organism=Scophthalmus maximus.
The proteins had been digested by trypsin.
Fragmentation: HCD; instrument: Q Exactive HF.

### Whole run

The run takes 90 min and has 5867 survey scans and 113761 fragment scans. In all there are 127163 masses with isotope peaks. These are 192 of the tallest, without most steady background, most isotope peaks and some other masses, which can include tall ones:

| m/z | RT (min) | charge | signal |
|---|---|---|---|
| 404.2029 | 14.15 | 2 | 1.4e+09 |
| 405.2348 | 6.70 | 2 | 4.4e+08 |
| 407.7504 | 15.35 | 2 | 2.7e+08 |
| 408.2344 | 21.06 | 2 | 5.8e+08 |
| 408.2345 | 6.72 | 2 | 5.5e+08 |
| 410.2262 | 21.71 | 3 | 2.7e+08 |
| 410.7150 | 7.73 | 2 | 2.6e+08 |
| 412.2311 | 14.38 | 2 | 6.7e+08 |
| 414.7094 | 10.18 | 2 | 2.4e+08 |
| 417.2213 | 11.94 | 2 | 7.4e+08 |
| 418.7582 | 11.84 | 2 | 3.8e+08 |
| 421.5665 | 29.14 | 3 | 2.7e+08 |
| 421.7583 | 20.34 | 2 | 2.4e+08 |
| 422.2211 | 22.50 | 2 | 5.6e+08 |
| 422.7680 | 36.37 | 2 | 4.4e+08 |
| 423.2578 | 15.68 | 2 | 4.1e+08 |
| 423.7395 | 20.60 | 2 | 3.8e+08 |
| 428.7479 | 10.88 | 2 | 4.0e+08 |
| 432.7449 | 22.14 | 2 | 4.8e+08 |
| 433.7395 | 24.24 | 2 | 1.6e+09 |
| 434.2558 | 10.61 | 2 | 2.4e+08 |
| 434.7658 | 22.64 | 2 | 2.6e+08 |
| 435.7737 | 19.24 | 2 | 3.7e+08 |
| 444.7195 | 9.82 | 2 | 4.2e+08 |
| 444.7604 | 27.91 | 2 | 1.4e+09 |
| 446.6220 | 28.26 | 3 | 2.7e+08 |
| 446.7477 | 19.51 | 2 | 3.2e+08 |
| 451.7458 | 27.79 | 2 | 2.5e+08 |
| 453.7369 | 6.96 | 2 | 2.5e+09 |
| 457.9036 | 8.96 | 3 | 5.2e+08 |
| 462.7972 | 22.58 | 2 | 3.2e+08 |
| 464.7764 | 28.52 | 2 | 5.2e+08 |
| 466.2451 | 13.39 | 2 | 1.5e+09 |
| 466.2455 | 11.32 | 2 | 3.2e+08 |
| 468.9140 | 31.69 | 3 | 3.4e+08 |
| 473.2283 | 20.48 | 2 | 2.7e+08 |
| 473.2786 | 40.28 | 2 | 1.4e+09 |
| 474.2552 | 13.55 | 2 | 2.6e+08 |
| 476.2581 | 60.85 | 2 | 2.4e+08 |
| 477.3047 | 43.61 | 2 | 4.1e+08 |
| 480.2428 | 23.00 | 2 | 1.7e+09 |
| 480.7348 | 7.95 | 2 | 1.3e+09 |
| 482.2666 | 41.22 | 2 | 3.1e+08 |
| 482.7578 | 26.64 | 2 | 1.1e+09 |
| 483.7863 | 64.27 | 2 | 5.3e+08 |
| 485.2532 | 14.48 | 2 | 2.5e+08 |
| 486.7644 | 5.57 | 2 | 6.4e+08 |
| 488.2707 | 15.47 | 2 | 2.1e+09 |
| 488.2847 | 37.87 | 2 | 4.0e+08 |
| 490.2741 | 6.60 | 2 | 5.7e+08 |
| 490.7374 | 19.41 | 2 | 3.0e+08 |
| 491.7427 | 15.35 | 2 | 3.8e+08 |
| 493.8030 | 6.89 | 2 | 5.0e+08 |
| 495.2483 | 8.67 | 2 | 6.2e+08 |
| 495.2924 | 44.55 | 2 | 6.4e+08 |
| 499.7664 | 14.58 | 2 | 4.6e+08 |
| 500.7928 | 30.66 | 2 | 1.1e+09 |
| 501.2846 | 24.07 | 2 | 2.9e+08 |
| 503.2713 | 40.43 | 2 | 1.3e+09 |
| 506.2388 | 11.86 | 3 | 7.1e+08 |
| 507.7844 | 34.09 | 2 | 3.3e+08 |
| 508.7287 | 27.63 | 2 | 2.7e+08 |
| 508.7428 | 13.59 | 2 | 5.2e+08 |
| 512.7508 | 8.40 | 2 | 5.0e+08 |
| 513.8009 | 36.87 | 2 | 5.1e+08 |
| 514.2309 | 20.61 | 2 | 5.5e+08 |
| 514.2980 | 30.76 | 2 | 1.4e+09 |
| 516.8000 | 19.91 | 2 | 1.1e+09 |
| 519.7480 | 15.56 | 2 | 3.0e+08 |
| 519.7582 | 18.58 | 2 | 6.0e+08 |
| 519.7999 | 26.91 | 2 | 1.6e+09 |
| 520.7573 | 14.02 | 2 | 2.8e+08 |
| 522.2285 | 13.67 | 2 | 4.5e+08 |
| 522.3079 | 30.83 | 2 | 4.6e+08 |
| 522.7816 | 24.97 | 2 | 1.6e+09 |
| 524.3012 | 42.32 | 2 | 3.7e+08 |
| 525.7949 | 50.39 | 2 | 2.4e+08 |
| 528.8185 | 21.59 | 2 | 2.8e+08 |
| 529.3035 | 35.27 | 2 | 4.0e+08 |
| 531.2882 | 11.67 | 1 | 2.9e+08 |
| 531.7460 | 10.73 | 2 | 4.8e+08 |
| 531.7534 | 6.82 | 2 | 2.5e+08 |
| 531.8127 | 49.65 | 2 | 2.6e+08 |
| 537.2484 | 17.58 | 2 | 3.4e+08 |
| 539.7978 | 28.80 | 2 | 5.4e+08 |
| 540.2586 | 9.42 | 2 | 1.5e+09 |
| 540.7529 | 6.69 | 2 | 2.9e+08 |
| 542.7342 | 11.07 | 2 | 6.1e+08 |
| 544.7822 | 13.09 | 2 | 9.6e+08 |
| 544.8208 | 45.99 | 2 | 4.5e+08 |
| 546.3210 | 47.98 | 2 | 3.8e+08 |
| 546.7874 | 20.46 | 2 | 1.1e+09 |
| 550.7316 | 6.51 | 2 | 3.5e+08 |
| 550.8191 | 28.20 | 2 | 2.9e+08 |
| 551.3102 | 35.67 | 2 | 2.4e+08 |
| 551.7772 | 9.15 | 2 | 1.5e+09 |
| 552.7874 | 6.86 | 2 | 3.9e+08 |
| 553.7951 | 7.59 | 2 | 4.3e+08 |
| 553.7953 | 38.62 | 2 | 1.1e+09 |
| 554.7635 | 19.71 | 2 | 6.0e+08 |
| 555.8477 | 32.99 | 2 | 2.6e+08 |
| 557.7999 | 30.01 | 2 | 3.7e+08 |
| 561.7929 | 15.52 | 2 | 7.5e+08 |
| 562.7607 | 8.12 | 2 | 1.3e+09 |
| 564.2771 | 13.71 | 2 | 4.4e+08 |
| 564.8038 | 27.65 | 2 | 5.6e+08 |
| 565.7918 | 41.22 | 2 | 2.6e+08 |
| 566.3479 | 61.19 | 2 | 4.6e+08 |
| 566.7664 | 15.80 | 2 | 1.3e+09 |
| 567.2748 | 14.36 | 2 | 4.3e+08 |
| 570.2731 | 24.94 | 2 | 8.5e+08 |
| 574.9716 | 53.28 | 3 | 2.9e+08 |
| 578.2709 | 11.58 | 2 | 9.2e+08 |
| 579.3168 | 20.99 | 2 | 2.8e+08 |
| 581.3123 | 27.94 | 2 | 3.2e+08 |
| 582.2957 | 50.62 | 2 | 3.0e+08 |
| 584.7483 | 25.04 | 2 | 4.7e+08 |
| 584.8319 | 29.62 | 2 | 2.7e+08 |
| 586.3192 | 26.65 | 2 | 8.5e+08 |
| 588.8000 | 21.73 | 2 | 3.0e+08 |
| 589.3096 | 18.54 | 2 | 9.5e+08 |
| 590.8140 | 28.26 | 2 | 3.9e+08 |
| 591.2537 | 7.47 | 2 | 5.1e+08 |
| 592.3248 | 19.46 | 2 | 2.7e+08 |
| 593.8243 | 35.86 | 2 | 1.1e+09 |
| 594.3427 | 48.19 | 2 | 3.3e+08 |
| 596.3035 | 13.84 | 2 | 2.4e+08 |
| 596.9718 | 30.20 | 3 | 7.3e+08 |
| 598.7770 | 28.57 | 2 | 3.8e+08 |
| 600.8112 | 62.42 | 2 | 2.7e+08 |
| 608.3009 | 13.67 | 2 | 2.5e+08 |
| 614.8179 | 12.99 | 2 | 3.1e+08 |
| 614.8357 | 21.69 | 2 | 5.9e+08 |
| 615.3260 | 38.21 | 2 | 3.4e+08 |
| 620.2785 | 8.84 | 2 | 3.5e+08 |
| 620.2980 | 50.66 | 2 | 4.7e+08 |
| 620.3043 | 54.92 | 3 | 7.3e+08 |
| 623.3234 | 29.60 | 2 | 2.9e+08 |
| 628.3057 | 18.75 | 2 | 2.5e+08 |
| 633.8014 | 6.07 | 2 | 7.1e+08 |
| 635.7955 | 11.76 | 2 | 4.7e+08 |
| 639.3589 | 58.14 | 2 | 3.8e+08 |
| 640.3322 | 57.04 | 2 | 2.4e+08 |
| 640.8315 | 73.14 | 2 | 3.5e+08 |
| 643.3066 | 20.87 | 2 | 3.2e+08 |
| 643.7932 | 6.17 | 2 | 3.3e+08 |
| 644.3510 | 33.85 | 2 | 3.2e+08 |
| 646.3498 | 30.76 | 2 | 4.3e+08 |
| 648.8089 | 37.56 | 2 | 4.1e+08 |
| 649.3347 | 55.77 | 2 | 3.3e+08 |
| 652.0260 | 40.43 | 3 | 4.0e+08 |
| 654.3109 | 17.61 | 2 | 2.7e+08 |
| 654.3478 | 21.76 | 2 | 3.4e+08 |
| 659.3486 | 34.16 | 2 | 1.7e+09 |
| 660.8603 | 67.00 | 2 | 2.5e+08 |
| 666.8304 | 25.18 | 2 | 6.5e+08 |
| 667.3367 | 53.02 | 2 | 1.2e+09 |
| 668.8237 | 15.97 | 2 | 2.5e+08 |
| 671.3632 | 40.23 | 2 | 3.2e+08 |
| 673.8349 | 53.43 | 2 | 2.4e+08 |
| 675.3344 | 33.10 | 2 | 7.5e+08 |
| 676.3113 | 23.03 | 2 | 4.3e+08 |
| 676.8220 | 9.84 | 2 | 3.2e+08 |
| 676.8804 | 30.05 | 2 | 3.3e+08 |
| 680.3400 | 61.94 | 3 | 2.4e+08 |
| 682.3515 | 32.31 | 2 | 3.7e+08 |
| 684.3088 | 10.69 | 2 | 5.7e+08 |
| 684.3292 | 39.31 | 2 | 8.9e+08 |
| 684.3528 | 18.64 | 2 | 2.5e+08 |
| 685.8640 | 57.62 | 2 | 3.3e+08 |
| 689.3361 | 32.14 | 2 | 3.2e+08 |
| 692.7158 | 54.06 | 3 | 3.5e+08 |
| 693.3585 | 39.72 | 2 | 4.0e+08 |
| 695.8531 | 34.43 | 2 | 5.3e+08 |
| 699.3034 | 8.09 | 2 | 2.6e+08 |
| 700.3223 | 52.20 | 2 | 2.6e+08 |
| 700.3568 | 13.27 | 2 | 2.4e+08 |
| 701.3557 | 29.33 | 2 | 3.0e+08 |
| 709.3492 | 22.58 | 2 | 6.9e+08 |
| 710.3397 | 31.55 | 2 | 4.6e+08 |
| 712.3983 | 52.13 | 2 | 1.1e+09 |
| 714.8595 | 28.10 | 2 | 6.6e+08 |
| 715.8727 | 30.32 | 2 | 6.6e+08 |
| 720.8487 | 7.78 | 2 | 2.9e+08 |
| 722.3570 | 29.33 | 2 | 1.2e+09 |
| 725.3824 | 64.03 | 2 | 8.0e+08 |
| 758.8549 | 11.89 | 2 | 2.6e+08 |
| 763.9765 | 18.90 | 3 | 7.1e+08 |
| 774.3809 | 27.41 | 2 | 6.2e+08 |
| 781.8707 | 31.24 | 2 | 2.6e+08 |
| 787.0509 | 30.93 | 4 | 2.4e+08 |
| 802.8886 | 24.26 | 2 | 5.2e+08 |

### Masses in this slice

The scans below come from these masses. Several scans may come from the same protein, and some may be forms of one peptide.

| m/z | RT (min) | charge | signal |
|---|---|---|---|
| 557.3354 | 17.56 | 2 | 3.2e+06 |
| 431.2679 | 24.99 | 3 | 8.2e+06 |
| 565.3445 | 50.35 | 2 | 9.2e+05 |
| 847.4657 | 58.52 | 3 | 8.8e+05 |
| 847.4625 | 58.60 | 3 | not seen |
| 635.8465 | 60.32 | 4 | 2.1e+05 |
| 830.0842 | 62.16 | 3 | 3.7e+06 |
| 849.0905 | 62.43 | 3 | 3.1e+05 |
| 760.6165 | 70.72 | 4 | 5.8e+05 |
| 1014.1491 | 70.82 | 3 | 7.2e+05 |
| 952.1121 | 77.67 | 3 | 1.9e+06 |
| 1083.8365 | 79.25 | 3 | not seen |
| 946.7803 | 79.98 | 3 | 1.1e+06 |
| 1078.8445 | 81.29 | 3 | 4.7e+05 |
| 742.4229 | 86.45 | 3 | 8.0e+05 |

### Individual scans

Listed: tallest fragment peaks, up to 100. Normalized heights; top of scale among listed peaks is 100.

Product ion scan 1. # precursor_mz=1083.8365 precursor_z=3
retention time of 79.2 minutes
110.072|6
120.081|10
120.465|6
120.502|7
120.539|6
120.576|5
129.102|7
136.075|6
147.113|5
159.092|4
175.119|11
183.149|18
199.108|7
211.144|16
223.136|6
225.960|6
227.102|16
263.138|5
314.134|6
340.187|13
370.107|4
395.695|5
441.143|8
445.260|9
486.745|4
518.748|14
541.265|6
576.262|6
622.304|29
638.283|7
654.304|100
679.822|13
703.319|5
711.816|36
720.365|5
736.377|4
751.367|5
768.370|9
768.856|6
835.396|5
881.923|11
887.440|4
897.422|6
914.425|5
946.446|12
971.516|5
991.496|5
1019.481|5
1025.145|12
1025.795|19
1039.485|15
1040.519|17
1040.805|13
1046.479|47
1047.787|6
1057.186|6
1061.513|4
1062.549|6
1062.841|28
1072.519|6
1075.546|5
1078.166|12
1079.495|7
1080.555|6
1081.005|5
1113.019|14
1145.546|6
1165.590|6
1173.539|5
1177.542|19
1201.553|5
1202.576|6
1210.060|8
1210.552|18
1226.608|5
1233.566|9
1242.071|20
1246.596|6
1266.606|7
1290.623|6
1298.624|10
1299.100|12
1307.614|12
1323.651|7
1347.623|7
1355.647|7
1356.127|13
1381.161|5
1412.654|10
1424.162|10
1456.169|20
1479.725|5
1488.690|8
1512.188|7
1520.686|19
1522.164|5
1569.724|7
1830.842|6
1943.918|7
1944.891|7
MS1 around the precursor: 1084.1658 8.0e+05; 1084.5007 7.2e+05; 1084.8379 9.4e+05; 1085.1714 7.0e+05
Labelled peaks:
175.12  y1 +R
445.26  y3 +NR
223.14  y3 2+
395.70  y6 2+ +TED
518.75  y8 2+ +M(ox)V
576.26  y9 2+ +D
1307.61  y11 +GV
654.30  y11 2+
211.14  b2 +LP
340.19  b3 +E
541.27  b5 +SN
897.42  b8 +NLE
1173.54  b10 +EF
1488.69  b12 +WE
486.75  y8-CH4SO 2+
1233.57  y10-NH3
622.30  y11-CH4SO 2+
638.28  b6-NH3
751.37  b7-NH3
183.15  a2
1145.55  a10
1078.17  p-NH3 3+
314.13  internal-PES
120.08  imm. F
159.09  imm. W
Candidate sequences:
#1 LPESNNLEEFWENLINGVDM(ox)VTEDNRR [90%]

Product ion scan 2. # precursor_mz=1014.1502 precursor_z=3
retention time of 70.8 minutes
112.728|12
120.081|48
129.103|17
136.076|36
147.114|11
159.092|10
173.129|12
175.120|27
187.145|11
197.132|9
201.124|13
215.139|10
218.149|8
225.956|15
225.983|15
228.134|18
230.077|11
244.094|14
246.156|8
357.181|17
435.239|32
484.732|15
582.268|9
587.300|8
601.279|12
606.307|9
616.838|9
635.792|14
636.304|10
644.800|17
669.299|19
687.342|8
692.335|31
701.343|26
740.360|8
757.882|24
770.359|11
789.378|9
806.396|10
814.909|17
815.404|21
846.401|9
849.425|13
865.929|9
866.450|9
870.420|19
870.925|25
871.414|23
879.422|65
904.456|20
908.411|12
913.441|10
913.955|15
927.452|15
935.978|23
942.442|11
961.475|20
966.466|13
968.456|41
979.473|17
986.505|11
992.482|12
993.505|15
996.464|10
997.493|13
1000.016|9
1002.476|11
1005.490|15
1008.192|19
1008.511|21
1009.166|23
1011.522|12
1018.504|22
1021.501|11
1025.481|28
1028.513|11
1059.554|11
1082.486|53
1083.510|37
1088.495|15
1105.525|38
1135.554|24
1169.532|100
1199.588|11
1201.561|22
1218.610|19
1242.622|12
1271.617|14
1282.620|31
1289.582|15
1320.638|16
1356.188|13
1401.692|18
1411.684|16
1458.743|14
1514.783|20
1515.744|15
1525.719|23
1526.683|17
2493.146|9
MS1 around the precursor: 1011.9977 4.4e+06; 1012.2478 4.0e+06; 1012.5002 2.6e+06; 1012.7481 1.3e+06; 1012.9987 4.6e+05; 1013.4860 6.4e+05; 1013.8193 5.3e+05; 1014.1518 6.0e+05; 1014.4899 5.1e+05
Labelled peaks:
175.12  y1 +R
435.24  y3 +PY
582.27  y4 +M(ox)
669.30  y5 +S
770.36  y6 +T
871.41  y7 +T
968.46  y8 +P
484.73  y8 2+
1025.48  y9 +G
1082.49  y10 +G
1169.53  y11 +S
1282.62  y12 +I
1411.68  y13 +E
1525.72  y14 +N
1201.56  b11
601.28  b11 2+
644.80  b12 2+ +S
1401.69  b13 +L
701.34  b13 2+
1514.78  b14 +L
757.88  b14 2+
814.91  b15 2+ +N
879.42  b16 2+ +E
935.98  b17 2+ +I
979.47  b18 2+ +S
1135.55  b22 2+
904.46  y8-CH4SO
961.48  y9-CH4SO
1018.50  y10-CH4SO
1199.59  y22-H2O 2+
606.31  b6-H2O
635.79  b12-H2O 2+
692.34  b13-H2O 2+
806.40  b15-NH3 2+
870.42  b16-H2O 2+
870.93  b16-NH3 2+
927.45  b17-NH3 2+
173.13  internal-LS-CO
201.12  internal-LS
228.13  internal-LN
244.09  internal-NE
357.18  internal-LNE
120.08  imm. F
136.08  imm. Y
815.40  b15 2+ isotope
Candidate sequences:
#1 GKEHTADDSFLSLLNEISGGPTTSM(ox)PYR as its M+1 isotope [99%]

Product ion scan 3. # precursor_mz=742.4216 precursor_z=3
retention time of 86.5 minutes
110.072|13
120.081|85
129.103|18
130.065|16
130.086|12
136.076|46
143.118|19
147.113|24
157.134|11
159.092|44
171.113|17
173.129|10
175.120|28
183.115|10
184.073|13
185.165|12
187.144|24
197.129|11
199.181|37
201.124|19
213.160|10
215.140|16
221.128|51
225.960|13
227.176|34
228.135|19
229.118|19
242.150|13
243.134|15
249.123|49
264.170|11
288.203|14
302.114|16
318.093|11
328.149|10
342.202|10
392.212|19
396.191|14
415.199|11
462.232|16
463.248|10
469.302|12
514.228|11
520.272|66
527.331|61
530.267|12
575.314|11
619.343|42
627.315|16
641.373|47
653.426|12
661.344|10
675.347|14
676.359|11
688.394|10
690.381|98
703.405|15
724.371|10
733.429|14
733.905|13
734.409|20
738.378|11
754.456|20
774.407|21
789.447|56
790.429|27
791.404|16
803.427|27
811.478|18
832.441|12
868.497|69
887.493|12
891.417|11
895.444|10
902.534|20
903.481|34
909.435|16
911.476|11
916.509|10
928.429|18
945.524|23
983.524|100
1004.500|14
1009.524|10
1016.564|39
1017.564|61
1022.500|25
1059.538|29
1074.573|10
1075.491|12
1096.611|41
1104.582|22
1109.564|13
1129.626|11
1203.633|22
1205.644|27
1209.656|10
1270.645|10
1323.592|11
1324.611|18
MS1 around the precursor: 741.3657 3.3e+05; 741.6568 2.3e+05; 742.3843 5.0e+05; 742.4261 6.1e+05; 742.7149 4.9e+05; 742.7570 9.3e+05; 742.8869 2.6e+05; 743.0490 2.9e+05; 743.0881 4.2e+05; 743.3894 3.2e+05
Labelled peaks:
175.12  y1 +R
288.20  y2 +L
527.33  y5 +PAA
264.17  y5 2+
641.37  y6 +N
754.46  y7 +L
811.48  y8 +G
868.50  y9 +G
983.52  y10 +D
1096.61  y11 +L
227.18  b2 +LL
469.30  b4 +LE
653.43  b6 +IA
945.52  b8 +YE
1016.56  b9 +A
199.18  a2
228.14  internal-GGL
342.20  internal-ILD
136.08  imm. Y
Candidate sequences:
#1 LLLEIAYEAILDGGLNPAALR [99%]
Probable second peptide in the scan: TFFPETWIWDLVAVGASGTK [z=3] - y1 147.11, b2 249.12, y4 392.21, b3 396.19, y5 463.25, y6 520.27, y7 619.34, y8 690.38, y9 789.45, y10 902.53, y11 1017.56, b8 1022.50, y12 1203.63

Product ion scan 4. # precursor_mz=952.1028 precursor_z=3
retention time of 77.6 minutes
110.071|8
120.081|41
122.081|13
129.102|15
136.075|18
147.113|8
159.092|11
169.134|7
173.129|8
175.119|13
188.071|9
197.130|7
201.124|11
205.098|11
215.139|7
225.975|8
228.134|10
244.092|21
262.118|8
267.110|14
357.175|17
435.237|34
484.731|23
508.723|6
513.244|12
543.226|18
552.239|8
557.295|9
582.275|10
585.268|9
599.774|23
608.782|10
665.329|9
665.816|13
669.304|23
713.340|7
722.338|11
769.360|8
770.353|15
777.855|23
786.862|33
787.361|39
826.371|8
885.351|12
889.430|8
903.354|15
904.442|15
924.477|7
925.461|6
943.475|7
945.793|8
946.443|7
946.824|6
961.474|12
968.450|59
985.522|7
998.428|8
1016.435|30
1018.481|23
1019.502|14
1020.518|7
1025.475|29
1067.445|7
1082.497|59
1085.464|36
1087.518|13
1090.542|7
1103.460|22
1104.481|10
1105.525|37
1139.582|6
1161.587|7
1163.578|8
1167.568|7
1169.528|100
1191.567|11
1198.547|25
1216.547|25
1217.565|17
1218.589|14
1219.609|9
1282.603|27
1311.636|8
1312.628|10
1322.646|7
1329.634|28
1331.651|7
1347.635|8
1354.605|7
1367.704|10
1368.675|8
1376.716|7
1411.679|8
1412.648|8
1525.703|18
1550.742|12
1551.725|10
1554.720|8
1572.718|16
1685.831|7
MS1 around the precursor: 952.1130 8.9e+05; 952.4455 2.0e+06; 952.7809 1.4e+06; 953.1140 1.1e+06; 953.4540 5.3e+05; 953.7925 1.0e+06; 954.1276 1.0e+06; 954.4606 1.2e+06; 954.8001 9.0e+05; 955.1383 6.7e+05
Labelled peaks:
175.12  y1 +R
435.24  y3 +PY
582.28  y4 +M(ox)
669.30  y5 +S
770.35  y6 +T
968.45  y8 +PT
484.73  y8 2+
1025.48  y9 +G
513.24  y9 2+
1082.50  y10 +G
1169.53  y11 +S
585.27  y11 2+
1282.60  y12 +I
1411.68  y13 +E
1525.70  y14 +N
267.11  b2 +EH
903.35  b8
1016.44  b9 +L
508.72  b9 2+
1103.46  b10 +S
552.24  b10 2+
1216.55  b11 +L
608.78  b11 2+
1329.63  b12 +L
665.33  b12 2+
722.34  b13 2+ +N
1572.72  b14 +E
786.86  b14 2+
1685.83  b15 +I
961.47  y9-CH4SO
1105.53  y11-CH4SO
1354.61  y25-NH3 2+
885.35  b8-H2O
998.43  b9-H2O
1085.46  b10-H2O
543.23  b10-H2O 2+
1198.55  b11-H2O
599.77  b11-H2O 2+
1311.64  b12-H2O
713.34  b13-H2O 2+
1554.72  b14-H2O
777.86  b14-H2O 2+
946.44  p-NH3 3+
173.13  internal-LS-CO
201.12  internal-LS
228.13  internal-LN
244.09  internal-NE
357.18  internal-LNE
110.07  imm. H
120.08  imm. F
136.08  imm. Y
787.36  b14 2+ isotope
1312.63  b12-H2O isotope
Candidate sequences:
#1 EHTADDSFLSLLNEISGGPTTSM(ox)PYR [90%]

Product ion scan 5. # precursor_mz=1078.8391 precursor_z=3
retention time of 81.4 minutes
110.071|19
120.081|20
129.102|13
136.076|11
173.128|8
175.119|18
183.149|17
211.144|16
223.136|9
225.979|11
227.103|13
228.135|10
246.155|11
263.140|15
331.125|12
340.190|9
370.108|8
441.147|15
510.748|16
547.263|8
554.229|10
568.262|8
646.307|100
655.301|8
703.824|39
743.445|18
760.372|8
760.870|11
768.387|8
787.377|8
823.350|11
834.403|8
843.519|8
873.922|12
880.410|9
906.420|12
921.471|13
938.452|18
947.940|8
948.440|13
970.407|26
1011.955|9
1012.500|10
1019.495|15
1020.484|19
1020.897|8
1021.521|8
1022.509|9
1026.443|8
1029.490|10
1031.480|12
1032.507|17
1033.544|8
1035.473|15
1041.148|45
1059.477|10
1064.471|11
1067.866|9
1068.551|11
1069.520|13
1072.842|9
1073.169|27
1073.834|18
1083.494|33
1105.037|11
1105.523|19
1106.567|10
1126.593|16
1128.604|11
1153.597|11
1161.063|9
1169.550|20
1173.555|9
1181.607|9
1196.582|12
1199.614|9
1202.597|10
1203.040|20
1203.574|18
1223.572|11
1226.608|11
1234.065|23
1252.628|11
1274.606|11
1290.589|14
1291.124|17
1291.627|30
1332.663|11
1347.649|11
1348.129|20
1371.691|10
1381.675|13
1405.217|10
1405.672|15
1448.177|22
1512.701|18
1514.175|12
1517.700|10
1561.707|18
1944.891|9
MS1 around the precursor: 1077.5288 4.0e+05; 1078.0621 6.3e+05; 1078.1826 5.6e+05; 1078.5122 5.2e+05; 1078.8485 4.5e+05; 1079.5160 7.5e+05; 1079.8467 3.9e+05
Compared with scan 1, the neutral mass is about 14.99 Da lighter. Recurring here: that scan's b2, b3, b10, y1 and y3 2+.
Labelled peaks:
175.12  y1 +R
223.14  y3 2+ +NR
1020.48  y8
510.75  y8 2+
568.26  y9 2+ +D
1291.63  y11 +GV
646.31  y11 2+
703.82  y12 2+ +N(deam)
760.37  y13 2+ +I
873.92  y15 2+ +NL
938.45  y16 2+ +E
1031.48  y17 2+ +W
1105.04  y18 2+ +F
1169.55  y19 2+ +E
1234.07  y20 2+ +E
1290.59  y21 2+ +L
1347.65  y22 2+ +N
1448.18  y24 2+ +SN
1512.70  y25 2+ +E
1041.15  y26 3+ +P
211.14  b2 +LP
340.19  b3 +E
655.30  b6 +SNN
768.39  b7 +L
1173.56  b10 +EEF
880.41  b8-NH3
183.15  a2
1072.84  p-H2O 3+
1073.17  p-NH3 3+
331.13  internal-ESN
120.08  imm. F
760.87  y13 2+ isotope
Candidate sequences:
#1 LPESNNLEEFWENLIN(deam)GVDMVTEDNRR [98%]

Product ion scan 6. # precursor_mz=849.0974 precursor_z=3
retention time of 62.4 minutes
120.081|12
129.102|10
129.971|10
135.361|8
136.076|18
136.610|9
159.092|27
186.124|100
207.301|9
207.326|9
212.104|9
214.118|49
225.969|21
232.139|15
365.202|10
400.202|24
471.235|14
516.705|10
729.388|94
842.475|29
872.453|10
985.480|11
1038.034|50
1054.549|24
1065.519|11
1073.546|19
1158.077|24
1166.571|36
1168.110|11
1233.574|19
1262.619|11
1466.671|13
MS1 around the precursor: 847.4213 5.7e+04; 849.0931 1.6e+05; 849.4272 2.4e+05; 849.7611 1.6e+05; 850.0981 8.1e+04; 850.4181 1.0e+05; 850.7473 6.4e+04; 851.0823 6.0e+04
Labelled peaks:
232.14  y2 +GR
729.39  y7
365.20  y7 2+
842.48  y8 +I
1054.55  y10 +PD
1038.03  y19 2+
1073.55  y20 2+ +A
1166.57  y21 2+ +W
214.12  b2 +(cam)-GV
400.20  b3 +W
471.24  b4 +A
1158.08  y21-NH3 2+
1262.62  b11-H2O
186.12  a2
212.10  internal-PN
120.08  imm. F
159.09  imm. W
Candidate sequences:
#1 (cam)-GVWAPNLHFNSPNPDIPALTDGR [40%]

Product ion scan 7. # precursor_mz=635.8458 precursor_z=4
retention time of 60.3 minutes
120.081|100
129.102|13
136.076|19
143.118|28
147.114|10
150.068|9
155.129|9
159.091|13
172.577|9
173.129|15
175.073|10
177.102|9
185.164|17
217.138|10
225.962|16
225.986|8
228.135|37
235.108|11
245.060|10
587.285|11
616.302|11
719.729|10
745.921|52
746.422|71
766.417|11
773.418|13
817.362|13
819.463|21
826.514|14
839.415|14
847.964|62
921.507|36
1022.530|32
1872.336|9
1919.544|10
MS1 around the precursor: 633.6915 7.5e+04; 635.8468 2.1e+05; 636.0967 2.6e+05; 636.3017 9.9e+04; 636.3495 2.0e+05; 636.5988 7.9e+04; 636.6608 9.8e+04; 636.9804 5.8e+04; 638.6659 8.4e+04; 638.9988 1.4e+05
Labelled peaks:
147.11  y1 +K
826.51  y7
745.92  y14 2+
819.46  y15 2+ +F
847.96  y16 2+ +G
921.51  y17 2+ +F
1022.53  y19 2+ +N(deam)S
719.73  y20 3+ +I
228.14  b3 +GGI
129.10  y1-H2O
235.11  internal-SF
120.08  imm. F
746.42  y14 2+ isotope
Candidate sequences:
#1 GGIVGIN(deam)SFGFGGSNVHIILRPAEK [90%]

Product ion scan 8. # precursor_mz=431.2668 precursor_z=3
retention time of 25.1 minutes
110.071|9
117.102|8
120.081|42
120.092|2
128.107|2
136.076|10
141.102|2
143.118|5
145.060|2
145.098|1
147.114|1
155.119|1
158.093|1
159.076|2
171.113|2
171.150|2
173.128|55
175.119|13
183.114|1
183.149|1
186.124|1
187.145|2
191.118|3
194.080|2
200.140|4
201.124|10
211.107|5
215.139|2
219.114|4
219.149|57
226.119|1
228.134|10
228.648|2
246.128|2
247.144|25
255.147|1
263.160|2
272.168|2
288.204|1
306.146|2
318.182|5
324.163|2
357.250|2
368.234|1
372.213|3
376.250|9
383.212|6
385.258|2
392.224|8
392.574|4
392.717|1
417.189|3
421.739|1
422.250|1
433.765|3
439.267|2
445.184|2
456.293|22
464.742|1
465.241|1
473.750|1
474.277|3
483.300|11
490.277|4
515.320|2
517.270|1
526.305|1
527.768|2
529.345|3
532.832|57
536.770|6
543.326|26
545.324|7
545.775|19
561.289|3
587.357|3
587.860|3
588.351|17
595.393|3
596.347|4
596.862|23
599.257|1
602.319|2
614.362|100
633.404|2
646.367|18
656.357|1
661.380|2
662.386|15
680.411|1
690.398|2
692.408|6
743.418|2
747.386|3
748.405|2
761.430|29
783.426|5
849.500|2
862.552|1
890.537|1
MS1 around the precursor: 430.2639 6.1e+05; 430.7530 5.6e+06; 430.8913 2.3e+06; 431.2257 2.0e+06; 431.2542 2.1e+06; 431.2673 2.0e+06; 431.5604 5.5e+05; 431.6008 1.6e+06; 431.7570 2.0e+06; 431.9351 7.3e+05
Labelled peaks:
175.12  y1 +R
288.20  y2 +I
385.26  y3 +P
595.39  y5 +PI
376.25  y6 2+ +R
433.77  y7 2+ +D
483.30  y8 2+ +V
532.83  y9 2+ +V
596.86  y10 2+ +Q
228.13  b2 +VQ
158.09  y1-NH3
849.50  y7-NH3
587.86  y10-H2O 2+
588.35  y10-NH3 2+
211.11  b2-NH3
200.14  a2
Candidate sequences:
#1 VQVVDRPIPIR [99%]

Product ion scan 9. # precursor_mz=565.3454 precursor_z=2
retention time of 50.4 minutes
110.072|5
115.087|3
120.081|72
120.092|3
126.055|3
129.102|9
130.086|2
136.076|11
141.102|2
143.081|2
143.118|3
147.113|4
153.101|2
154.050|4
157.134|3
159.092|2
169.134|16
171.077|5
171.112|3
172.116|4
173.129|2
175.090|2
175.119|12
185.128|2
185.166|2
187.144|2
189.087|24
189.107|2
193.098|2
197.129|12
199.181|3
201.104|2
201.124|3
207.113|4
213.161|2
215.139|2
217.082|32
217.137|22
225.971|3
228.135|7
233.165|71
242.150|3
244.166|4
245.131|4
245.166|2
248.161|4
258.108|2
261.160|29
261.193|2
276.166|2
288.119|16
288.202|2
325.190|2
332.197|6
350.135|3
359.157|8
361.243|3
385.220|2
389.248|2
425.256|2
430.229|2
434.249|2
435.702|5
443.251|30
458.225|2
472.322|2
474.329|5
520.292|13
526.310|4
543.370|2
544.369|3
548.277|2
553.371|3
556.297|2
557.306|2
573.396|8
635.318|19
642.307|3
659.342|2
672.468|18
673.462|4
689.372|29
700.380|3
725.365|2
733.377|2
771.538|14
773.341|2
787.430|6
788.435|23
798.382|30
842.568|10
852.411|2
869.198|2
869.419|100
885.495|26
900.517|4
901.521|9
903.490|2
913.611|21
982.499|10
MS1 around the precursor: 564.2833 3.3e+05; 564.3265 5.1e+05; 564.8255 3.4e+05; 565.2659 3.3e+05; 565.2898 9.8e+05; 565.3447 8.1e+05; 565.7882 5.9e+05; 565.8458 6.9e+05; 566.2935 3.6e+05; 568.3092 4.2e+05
Labelled peaks:
147.11  y1 +K
248.16  y2 +T
361.24  y3 +L
474.33  y4 +L
573.40  y5 +V
672.47  y6 +V
771.54  y7 +V
842.57  y8 +A
913.61  y9 +A
217.08  b2 +SE
288.12  b3 +A
359.16  b4 +A
458.23  b5 +V
129.10  y1-H2O
130.09  y1-NH3
189.09  a2
430.23  a5
Candidate sequences:
#1 SEAAVVVLLTK [99%]
Probable second peptide in the scan: GGIIDEAALLR [z=2] - y1 175.12, b3 228.14, y2 288.20, y4 472.32, y7 787.43, y8 900.52

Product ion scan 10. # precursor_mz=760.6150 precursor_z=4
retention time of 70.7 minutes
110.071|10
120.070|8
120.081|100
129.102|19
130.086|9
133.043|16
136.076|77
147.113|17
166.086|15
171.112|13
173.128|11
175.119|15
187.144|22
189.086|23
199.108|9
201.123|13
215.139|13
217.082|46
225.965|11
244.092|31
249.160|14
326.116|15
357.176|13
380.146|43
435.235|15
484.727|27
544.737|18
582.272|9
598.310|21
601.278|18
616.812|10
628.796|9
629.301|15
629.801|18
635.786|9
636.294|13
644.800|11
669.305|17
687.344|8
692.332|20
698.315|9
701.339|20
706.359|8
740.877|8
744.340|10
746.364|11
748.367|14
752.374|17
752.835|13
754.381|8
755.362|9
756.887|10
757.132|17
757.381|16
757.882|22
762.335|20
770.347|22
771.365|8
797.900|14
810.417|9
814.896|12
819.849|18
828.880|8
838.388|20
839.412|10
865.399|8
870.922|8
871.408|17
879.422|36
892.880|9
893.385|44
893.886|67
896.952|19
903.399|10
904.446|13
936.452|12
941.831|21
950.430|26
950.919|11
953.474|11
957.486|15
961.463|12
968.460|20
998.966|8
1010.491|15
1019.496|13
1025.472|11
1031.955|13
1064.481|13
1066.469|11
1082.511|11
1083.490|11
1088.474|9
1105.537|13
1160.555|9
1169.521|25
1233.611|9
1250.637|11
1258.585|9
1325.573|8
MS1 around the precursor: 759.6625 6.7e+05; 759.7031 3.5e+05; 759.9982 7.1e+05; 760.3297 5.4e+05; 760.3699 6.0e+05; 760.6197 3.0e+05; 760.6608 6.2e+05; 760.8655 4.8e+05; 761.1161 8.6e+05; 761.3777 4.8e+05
Relative to scan 4, this peptide measures about 185.14 Da heavier. Recurring here: that scan's y4, y5, y6, y8, y8 2+, y9, y10 and y11. Moved by the same mass, divided by the ion's charge: scan 4's b8 to 1088.47 (b10 here), b10 2+ to 644.80 (b12 2+ here), b11 2+ to 701.34 (b13 2+ here), b13 2+ to 814.90 (b15 2+ here), b14 2+ to 879.42 (b16 2+ here).
Labelled peaks:
175.12  y1 +R
435.24  y3 +PY
582.27  y4 +M(ox)
669.31  y5 +S
770.35  y6 +T
871.41  y7 +T
968.46  y8 +P
484.73  y8 2+
1025.47  y9 +G
1082.51  y10 +G
1169.52  y11 +S
746.36  y27 4+
1088.47  b10
544.74  b10 2+
601.28  b11 2+ +L
644.80  b12 2+ +S
701.34  b13 2+ +L
757.88  b14 2+ +L
814.90  b15 2+ +N
879.42  b16 2+ +E
757.38  b22 3+
950.43  y8-H2O
1064.48  y10-H2O
1105.54  y11-CH4SO
635.79  b12-H2O 2+
692.33  b13-H2O 2+
870.92  b16-NH3 2+
998.97  b19-H2O 2+
357.18  internal-LNE
110.07  imm. H
120.08  imm. F
136.08  imm. Y
Candidate sequences:
#1 GKEHTADDSFLSLLNEISGGPTTSM(ox)PYR [99%]

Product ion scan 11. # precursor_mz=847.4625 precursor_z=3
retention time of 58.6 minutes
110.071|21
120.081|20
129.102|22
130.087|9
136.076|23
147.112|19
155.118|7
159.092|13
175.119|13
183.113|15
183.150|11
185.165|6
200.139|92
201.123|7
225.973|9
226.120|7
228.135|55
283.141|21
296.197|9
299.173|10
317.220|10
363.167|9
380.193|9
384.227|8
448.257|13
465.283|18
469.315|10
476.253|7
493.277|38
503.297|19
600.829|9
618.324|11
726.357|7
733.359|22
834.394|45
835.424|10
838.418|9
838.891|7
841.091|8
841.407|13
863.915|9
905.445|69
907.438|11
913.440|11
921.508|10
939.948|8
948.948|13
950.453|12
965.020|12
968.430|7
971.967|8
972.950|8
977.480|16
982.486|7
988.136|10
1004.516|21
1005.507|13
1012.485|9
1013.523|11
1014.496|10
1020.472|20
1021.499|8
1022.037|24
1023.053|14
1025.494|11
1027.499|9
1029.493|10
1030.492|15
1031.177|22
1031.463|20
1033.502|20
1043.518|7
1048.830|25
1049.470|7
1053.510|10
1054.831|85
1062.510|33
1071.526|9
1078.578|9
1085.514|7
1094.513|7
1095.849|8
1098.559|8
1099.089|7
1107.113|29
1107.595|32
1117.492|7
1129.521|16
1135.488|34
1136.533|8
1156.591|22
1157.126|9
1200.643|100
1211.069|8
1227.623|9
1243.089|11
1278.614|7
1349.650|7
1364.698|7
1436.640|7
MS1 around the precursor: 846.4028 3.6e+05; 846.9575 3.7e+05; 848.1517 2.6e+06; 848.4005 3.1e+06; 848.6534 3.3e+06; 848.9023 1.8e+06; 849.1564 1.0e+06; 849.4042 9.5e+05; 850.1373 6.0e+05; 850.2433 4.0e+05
Labelled peaks:
147.11  y1 +K
921.51  y17 2+
965.02  y18 2+ +S
1022.04  y19 2+ +N
1078.58  y20 2+ +I
1107.11  y21 2+ +G
228.14  b3 +GGI
384.23  b5 +VG
129.10  y1-H2O
130.09  y1-NH3
1013.52  y19-NH3 2+
200.14  a3
110.07  imm. H
120.08  imm. F
Candidate sequences:
#1 GGIVGINSFGFGGSNVHIILRPAEK as its M+1 isotope [80%]
#2 GGIVGIN(deam)SFGFGGSNVHIILRPAEK [10%]

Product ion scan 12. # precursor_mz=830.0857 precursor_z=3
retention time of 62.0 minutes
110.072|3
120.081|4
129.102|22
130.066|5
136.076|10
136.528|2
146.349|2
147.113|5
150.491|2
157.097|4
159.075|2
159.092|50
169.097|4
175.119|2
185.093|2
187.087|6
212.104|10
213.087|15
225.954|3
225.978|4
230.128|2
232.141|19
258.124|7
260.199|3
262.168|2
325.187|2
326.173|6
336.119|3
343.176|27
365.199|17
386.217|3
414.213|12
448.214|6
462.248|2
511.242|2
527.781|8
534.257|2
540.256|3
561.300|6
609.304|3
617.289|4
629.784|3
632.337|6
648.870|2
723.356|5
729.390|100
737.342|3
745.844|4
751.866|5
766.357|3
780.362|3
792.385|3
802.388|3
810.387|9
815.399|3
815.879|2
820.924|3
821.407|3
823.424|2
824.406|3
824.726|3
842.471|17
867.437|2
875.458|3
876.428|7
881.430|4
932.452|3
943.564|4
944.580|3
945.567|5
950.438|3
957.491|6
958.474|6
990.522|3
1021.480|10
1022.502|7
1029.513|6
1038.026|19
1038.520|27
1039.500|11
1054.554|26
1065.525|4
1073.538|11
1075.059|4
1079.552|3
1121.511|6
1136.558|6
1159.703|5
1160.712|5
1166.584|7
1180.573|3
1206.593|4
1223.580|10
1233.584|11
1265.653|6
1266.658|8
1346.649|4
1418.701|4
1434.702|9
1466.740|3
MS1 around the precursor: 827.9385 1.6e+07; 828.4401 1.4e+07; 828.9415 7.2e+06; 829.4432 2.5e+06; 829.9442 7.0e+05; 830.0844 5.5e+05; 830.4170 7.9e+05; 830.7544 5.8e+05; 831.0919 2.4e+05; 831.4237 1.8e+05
Labelled peaks:
175.12  y1 +R
232.14  y2 +G
448.21  y4 +TD
561.30  y5 +L
632.34  y6 +A
729.39  y7 +P
365.20  y7 2+
842.47  y8 +I
957.49  y9 +D
1054.55  y10 +P
527.78  y10 2+
1265.65  y12 +PN
1466.74  y14 +NS
1038.03  y19 2+
1073.54  y20 2+ +A
1166.58  y21 2+ +W
157.10  b2 +GV
343.18  b3 +W
414.21  b4 +A
875.46  b8
1136.56  b10 +FN
1223.58  b11 +S
1434.70  b13 +PN
1029.51  y19-NH3 2+
129.10  a2
386.22  a4
824.41  p-NH3 3+
169.10  internal-AP
185.09  internal-SP
212.10  internal-PN
213.09  internal-PD
230.13  internal-WA-CO
258.12  internal-WA
325.19  internal-PNL
326.17  internal-PDI
462.25  internal-PNLH
723.36  internal-PNLHFN
110.07  imm. H
120.08  imm. F
159.09  imm. W
1038.52  y19 2+ isotope
1266.66  y12 isotope
Candidate sequences:
#1 GVWAPNLHFNSPNPDIPALTDGR [99%]

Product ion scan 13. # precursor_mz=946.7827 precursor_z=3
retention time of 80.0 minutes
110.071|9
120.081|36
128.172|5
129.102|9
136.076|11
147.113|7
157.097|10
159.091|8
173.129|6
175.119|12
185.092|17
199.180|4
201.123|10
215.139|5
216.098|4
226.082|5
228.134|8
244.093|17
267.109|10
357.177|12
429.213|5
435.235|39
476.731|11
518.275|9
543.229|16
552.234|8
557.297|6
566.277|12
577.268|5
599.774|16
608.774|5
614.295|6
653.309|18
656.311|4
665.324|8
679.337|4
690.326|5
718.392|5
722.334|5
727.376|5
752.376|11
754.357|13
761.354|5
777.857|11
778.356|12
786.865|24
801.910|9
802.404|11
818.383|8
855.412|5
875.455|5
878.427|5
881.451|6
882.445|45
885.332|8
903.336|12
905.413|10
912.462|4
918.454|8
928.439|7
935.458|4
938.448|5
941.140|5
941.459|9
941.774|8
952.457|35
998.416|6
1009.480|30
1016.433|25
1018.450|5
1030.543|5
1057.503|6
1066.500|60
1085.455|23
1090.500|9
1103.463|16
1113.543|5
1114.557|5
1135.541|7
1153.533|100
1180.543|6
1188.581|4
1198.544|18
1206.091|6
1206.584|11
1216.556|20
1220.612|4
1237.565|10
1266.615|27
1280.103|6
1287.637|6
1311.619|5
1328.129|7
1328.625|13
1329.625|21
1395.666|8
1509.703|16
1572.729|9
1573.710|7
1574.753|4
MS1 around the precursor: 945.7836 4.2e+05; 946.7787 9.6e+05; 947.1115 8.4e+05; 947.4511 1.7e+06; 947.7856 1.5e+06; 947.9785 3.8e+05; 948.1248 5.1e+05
Against scan 4, this peptide measures about 15.96 Da lighter. Shared peaks include scan 4's b11 2+, b12, b12 2+, b13 2+, b14, b14 2+, y1 and y3. Shifted by that mass: that scan's y12 to 1266.62.
Labelled peaks:
175.12  y1 +R
435.24  y3 +PY
566.28  y4 +M
653.31  y5 +S
754.36  y6 +T
855.41  y7 +T
952.46  y8 +P
476.73  y8 2+
1009.48  y9 +G
1066.50  y10 +G
1153.53  y11 +S
577.27  y11 2+
1266.62  y12 +I
1395.67  y13 +E
1509.70  y14 +N
267.11  b2 +EH
1016.43  b9
1103.46  b10 +S
552.23  b10 2+
1216.56  b11 +L
608.77  b11 2+
1329.63  b12 +L
665.32  b12 2+
722.33  b13 2+ +N
1572.73  b14 +E
786.87  b14 2+
885.33  b8-H2O
998.42  b9-H2O
1085.46  b10-H2O
543.23  b10-H2O 2+
1198.54  b11-H2O
599.77  b11-H2O 2+
1311.62  b12-H2O
656.31  b12-H2O 2+
777.86  b14-H2O 2+
778.36  b14-NH3 2+
173.13  internal-LS-CO
201.12  internal-LS
216.10  internal-NE-CO
226.08  internal-NE-H2O
228.13  internal-LN
244.09  internal-NE
357.18  internal-LNE
110.07  imm. H
120.08  imm. F
136.08  imm. Y
Candidate sequences:
#1 EHTADDSFLSLLNEISGGPTTSMPYR [99%]

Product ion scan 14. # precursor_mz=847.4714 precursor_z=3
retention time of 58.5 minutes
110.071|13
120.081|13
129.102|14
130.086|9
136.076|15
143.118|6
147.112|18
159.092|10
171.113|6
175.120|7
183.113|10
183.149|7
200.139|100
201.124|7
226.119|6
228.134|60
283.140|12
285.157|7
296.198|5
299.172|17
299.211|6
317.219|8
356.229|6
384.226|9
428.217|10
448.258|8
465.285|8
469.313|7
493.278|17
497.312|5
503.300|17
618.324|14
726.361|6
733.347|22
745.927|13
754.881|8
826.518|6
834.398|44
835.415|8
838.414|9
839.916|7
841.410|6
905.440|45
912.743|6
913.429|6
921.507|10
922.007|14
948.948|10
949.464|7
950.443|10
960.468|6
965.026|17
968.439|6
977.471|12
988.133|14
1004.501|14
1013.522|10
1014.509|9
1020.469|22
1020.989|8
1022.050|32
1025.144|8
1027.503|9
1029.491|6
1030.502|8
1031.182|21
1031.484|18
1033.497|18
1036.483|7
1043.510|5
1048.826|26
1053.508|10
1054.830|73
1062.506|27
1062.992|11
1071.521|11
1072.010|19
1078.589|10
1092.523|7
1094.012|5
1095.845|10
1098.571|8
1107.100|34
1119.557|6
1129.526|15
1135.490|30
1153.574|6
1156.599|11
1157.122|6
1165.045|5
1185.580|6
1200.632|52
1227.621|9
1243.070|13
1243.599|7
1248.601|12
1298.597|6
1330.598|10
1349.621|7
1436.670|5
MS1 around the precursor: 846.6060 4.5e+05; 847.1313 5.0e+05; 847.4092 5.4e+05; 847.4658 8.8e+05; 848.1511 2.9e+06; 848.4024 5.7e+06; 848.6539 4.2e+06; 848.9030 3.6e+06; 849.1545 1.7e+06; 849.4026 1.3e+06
Labelled peaks:
147.11  y1 +K
826.52  y7
745.93  y14 2+
921.51  y17 2+ +FGF
965.03  y18 2+ +S
1022.05  y19 2+ +N
1078.59  y20 2+ +I
1107.10  y21 2+ +G
228.13  b3 +GGI
384.23  b5 +VG
497.31  b6 +I
129.10  y1-H2O
130.09  y1-NH3
1013.52  y19-NH3 2+
1098.57  y21-NH3 2+
200.14  a3
356.23  a5
469.31  a6
285.16  internal-GIN
110.07  imm. H
120.08  imm. F
922.01  y17 2+ isotope
Candidate sequences:
#1 GGIVGINSFGFGGSNVHIILRPAEK as its M+1 isotope [90%]

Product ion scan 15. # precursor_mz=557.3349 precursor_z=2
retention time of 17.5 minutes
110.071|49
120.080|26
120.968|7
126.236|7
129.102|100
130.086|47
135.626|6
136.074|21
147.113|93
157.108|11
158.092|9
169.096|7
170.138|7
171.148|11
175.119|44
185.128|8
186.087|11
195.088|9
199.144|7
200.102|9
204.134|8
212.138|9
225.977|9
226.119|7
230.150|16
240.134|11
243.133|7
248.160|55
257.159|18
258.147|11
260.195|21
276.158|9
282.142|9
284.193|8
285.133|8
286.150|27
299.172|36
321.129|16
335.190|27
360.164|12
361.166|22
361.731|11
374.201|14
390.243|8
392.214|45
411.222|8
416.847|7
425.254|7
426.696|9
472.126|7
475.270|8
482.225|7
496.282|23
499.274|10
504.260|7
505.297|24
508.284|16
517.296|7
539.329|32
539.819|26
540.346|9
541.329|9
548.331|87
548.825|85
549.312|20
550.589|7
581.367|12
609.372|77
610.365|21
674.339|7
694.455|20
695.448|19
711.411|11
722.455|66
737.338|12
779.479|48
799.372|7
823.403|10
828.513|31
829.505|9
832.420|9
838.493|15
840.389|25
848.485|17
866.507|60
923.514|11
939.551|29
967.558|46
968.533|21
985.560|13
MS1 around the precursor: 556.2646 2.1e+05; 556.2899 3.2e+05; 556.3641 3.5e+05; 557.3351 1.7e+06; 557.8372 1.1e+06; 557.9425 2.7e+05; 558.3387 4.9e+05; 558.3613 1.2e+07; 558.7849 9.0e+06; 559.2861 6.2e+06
Labelled peaks:
147.11  y1 +K
248.16  y2 +T
335.19  y3 +S
392.21  y4 +G
505.30  y5 +L
828.51  y8 +PLL
286.15  b2 +RE
496.28  b4 +PL
609.37  b5 +L
722.46  b6 +L
361.73  b6 2+
779.48  b7 +G
390.24  b7 2+
866.51  b8 +S
967.56  b9 +T
129.10  y1-H2O
130.09  y1-NH3
230.15  y2-H2O
374.20  y4-H2O
939.55  y9-H2O
475.27  b9-H2O 2+
694.46  a6
548.33  p-H2O 2+
548.83  p-NH3 2+
240.13  internal-LGS-H2O
258.15  internal-LGS
581.37  internal-PLLLGS
Candidate sequences:
#1 REPLLLGSTK [99%]

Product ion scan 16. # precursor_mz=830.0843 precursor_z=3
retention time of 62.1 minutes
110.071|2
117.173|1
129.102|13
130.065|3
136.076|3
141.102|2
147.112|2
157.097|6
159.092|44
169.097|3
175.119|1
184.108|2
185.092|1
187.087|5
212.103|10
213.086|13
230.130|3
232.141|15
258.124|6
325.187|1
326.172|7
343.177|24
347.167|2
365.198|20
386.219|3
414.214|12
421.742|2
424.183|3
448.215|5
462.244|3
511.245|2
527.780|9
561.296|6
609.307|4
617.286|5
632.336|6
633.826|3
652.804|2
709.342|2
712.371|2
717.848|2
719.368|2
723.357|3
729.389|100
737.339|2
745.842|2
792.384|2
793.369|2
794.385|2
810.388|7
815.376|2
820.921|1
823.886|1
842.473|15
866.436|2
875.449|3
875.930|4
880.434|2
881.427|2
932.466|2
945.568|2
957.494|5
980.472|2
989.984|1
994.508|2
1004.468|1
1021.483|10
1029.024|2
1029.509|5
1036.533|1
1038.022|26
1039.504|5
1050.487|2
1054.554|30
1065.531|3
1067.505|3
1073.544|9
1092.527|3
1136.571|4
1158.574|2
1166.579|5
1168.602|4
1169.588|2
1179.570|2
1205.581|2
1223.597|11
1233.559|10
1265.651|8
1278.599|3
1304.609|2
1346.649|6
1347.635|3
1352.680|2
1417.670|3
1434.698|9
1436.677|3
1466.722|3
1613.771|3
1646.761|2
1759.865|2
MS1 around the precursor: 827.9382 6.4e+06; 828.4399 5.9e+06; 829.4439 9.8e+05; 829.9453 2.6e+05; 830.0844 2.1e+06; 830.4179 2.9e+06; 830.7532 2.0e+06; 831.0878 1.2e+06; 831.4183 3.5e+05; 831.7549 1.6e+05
The same precursor as scan 12 and at about the same time. The peaks in common include scan 12's y9, y10, y10 2+, y12, y14, y19 2+, y20 2+ and y21 2+.
Labelled peaks:
175.12  y1 +R
232.14  y2 +G
347.17  y3 +D
448.22  y4 +T
561.30  y5 +L
632.34  y6 +A
729.39  y7 +P
365.20  y7 2+
842.47  y8 +I
421.74  y8 2+
957.49  y9 +D
1054.55  y10 +P
527.78  y10 2+
1168.60  y11 +N
1265.65  y12 +P
1352.68  y13 +S
1466.72  y14 +N
875.93  y16 2+ +HF
932.47  y17 2+ +L
1038.02  y19 2+ +PN
1073.54  y20 2+ +A
1166.58  y21 2+ +W
157.10  b2 +GV
343.18  b3 +W
414.21  b4 +A
875.45  b8
1136.57  b10 +FN
1223.60  b11 +S
1434.70  b13 +PN
717.85  b13 2+
1646.76  b15 +PD
823.89  b15 2+
1759.87  b16 +I
880.43  b16 2+
1036.53  y10-H2O
1029.02  y19-H2O 2+
1029.51  y19-NH3 2+
1205.58  b11-H2O
1417.67  b13-NH3
709.34  b13-NH3 2+
815.38  b15-NH3 2+
129.10  a2
386.22  a4
141.10  internal-AP-CO
169.10  internal-AP
184.11  internal-PN-CO
185.09  internal-SP
212.10  internal-PN
213.09  internal-PD
230.13  internal-WA-CO
258.12  internal-WA
325.19  internal-PNL
326.17  internal-PDI
424.18  internal-PNPD
462.24  internal-PNLH
723.36  internal-PNLHFN
110.07  imm. H
159.09  imm. W
Candidate sequences:
#1 GVWAPNLHFNSPNPDIPALTDGR [99%]

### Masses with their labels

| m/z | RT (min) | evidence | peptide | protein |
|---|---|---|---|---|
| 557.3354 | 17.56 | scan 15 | REPLLLGSTK | FASN |
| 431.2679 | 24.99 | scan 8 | VQVVDRPIPIR | FASN |
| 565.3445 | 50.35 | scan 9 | SEAAVVVLLTK | FASN |
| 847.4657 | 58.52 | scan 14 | GGIVGINSFGFGGSNVHIILRPAEK as its M+1 isotope | FASN |
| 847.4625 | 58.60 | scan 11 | GGIVGINSFGFGGSNVHIILRPAEK as its M+1 isotope (uncertain) | FASN |
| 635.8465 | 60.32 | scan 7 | GGIVGIN(deam)SFGFGGSNVHIILRPAEK | FASN |
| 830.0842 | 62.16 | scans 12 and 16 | GVWAPNLHFNSPNPDIPALTDGR | FASN |
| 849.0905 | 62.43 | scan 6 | (cam)-GVWAPNLHFNSPNPDIPALTDGR (only a guess) | FASN, if the peptide is right |
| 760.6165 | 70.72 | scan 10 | GKEHTADDSFLSLLNEISGGPTTSM(ox)PYR | FASN |
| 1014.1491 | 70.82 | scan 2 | GKEHTADDSFLSLLNEISGGPTTSM(ox)PYR as its M+1 isotope | FASN |
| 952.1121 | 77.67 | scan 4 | EHTADDSFLSLLNEISGGPTTSM(ox)PYR | FASN |
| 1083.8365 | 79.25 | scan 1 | LPESNNLEEFWENLINGVDM(ox)VTEDNRR | FASN |
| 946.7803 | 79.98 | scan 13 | EHTADDSFLSLLNEISGGPTTSMPYR | FASN |
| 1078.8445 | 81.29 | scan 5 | LPESNNLEEFWENLIN(deam)GVDMVTEDNRR | FASN |
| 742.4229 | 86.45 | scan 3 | LLLEIAYEAILDGGLNPAALR | FASN |

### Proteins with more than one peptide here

- Scans 1, 2, 3, 4, 5, 7, 8, 9, 10, 11, 12, 13, 14, 15 and 16: 9 peptides of Fatty acid synthase (FASN, A0A8D3B9P6). These scans cover residues 13-39, 81-101, 225-235, 346-355, 380-438 and 470-497 of its 2542 residues. Scan 6 may belong here too.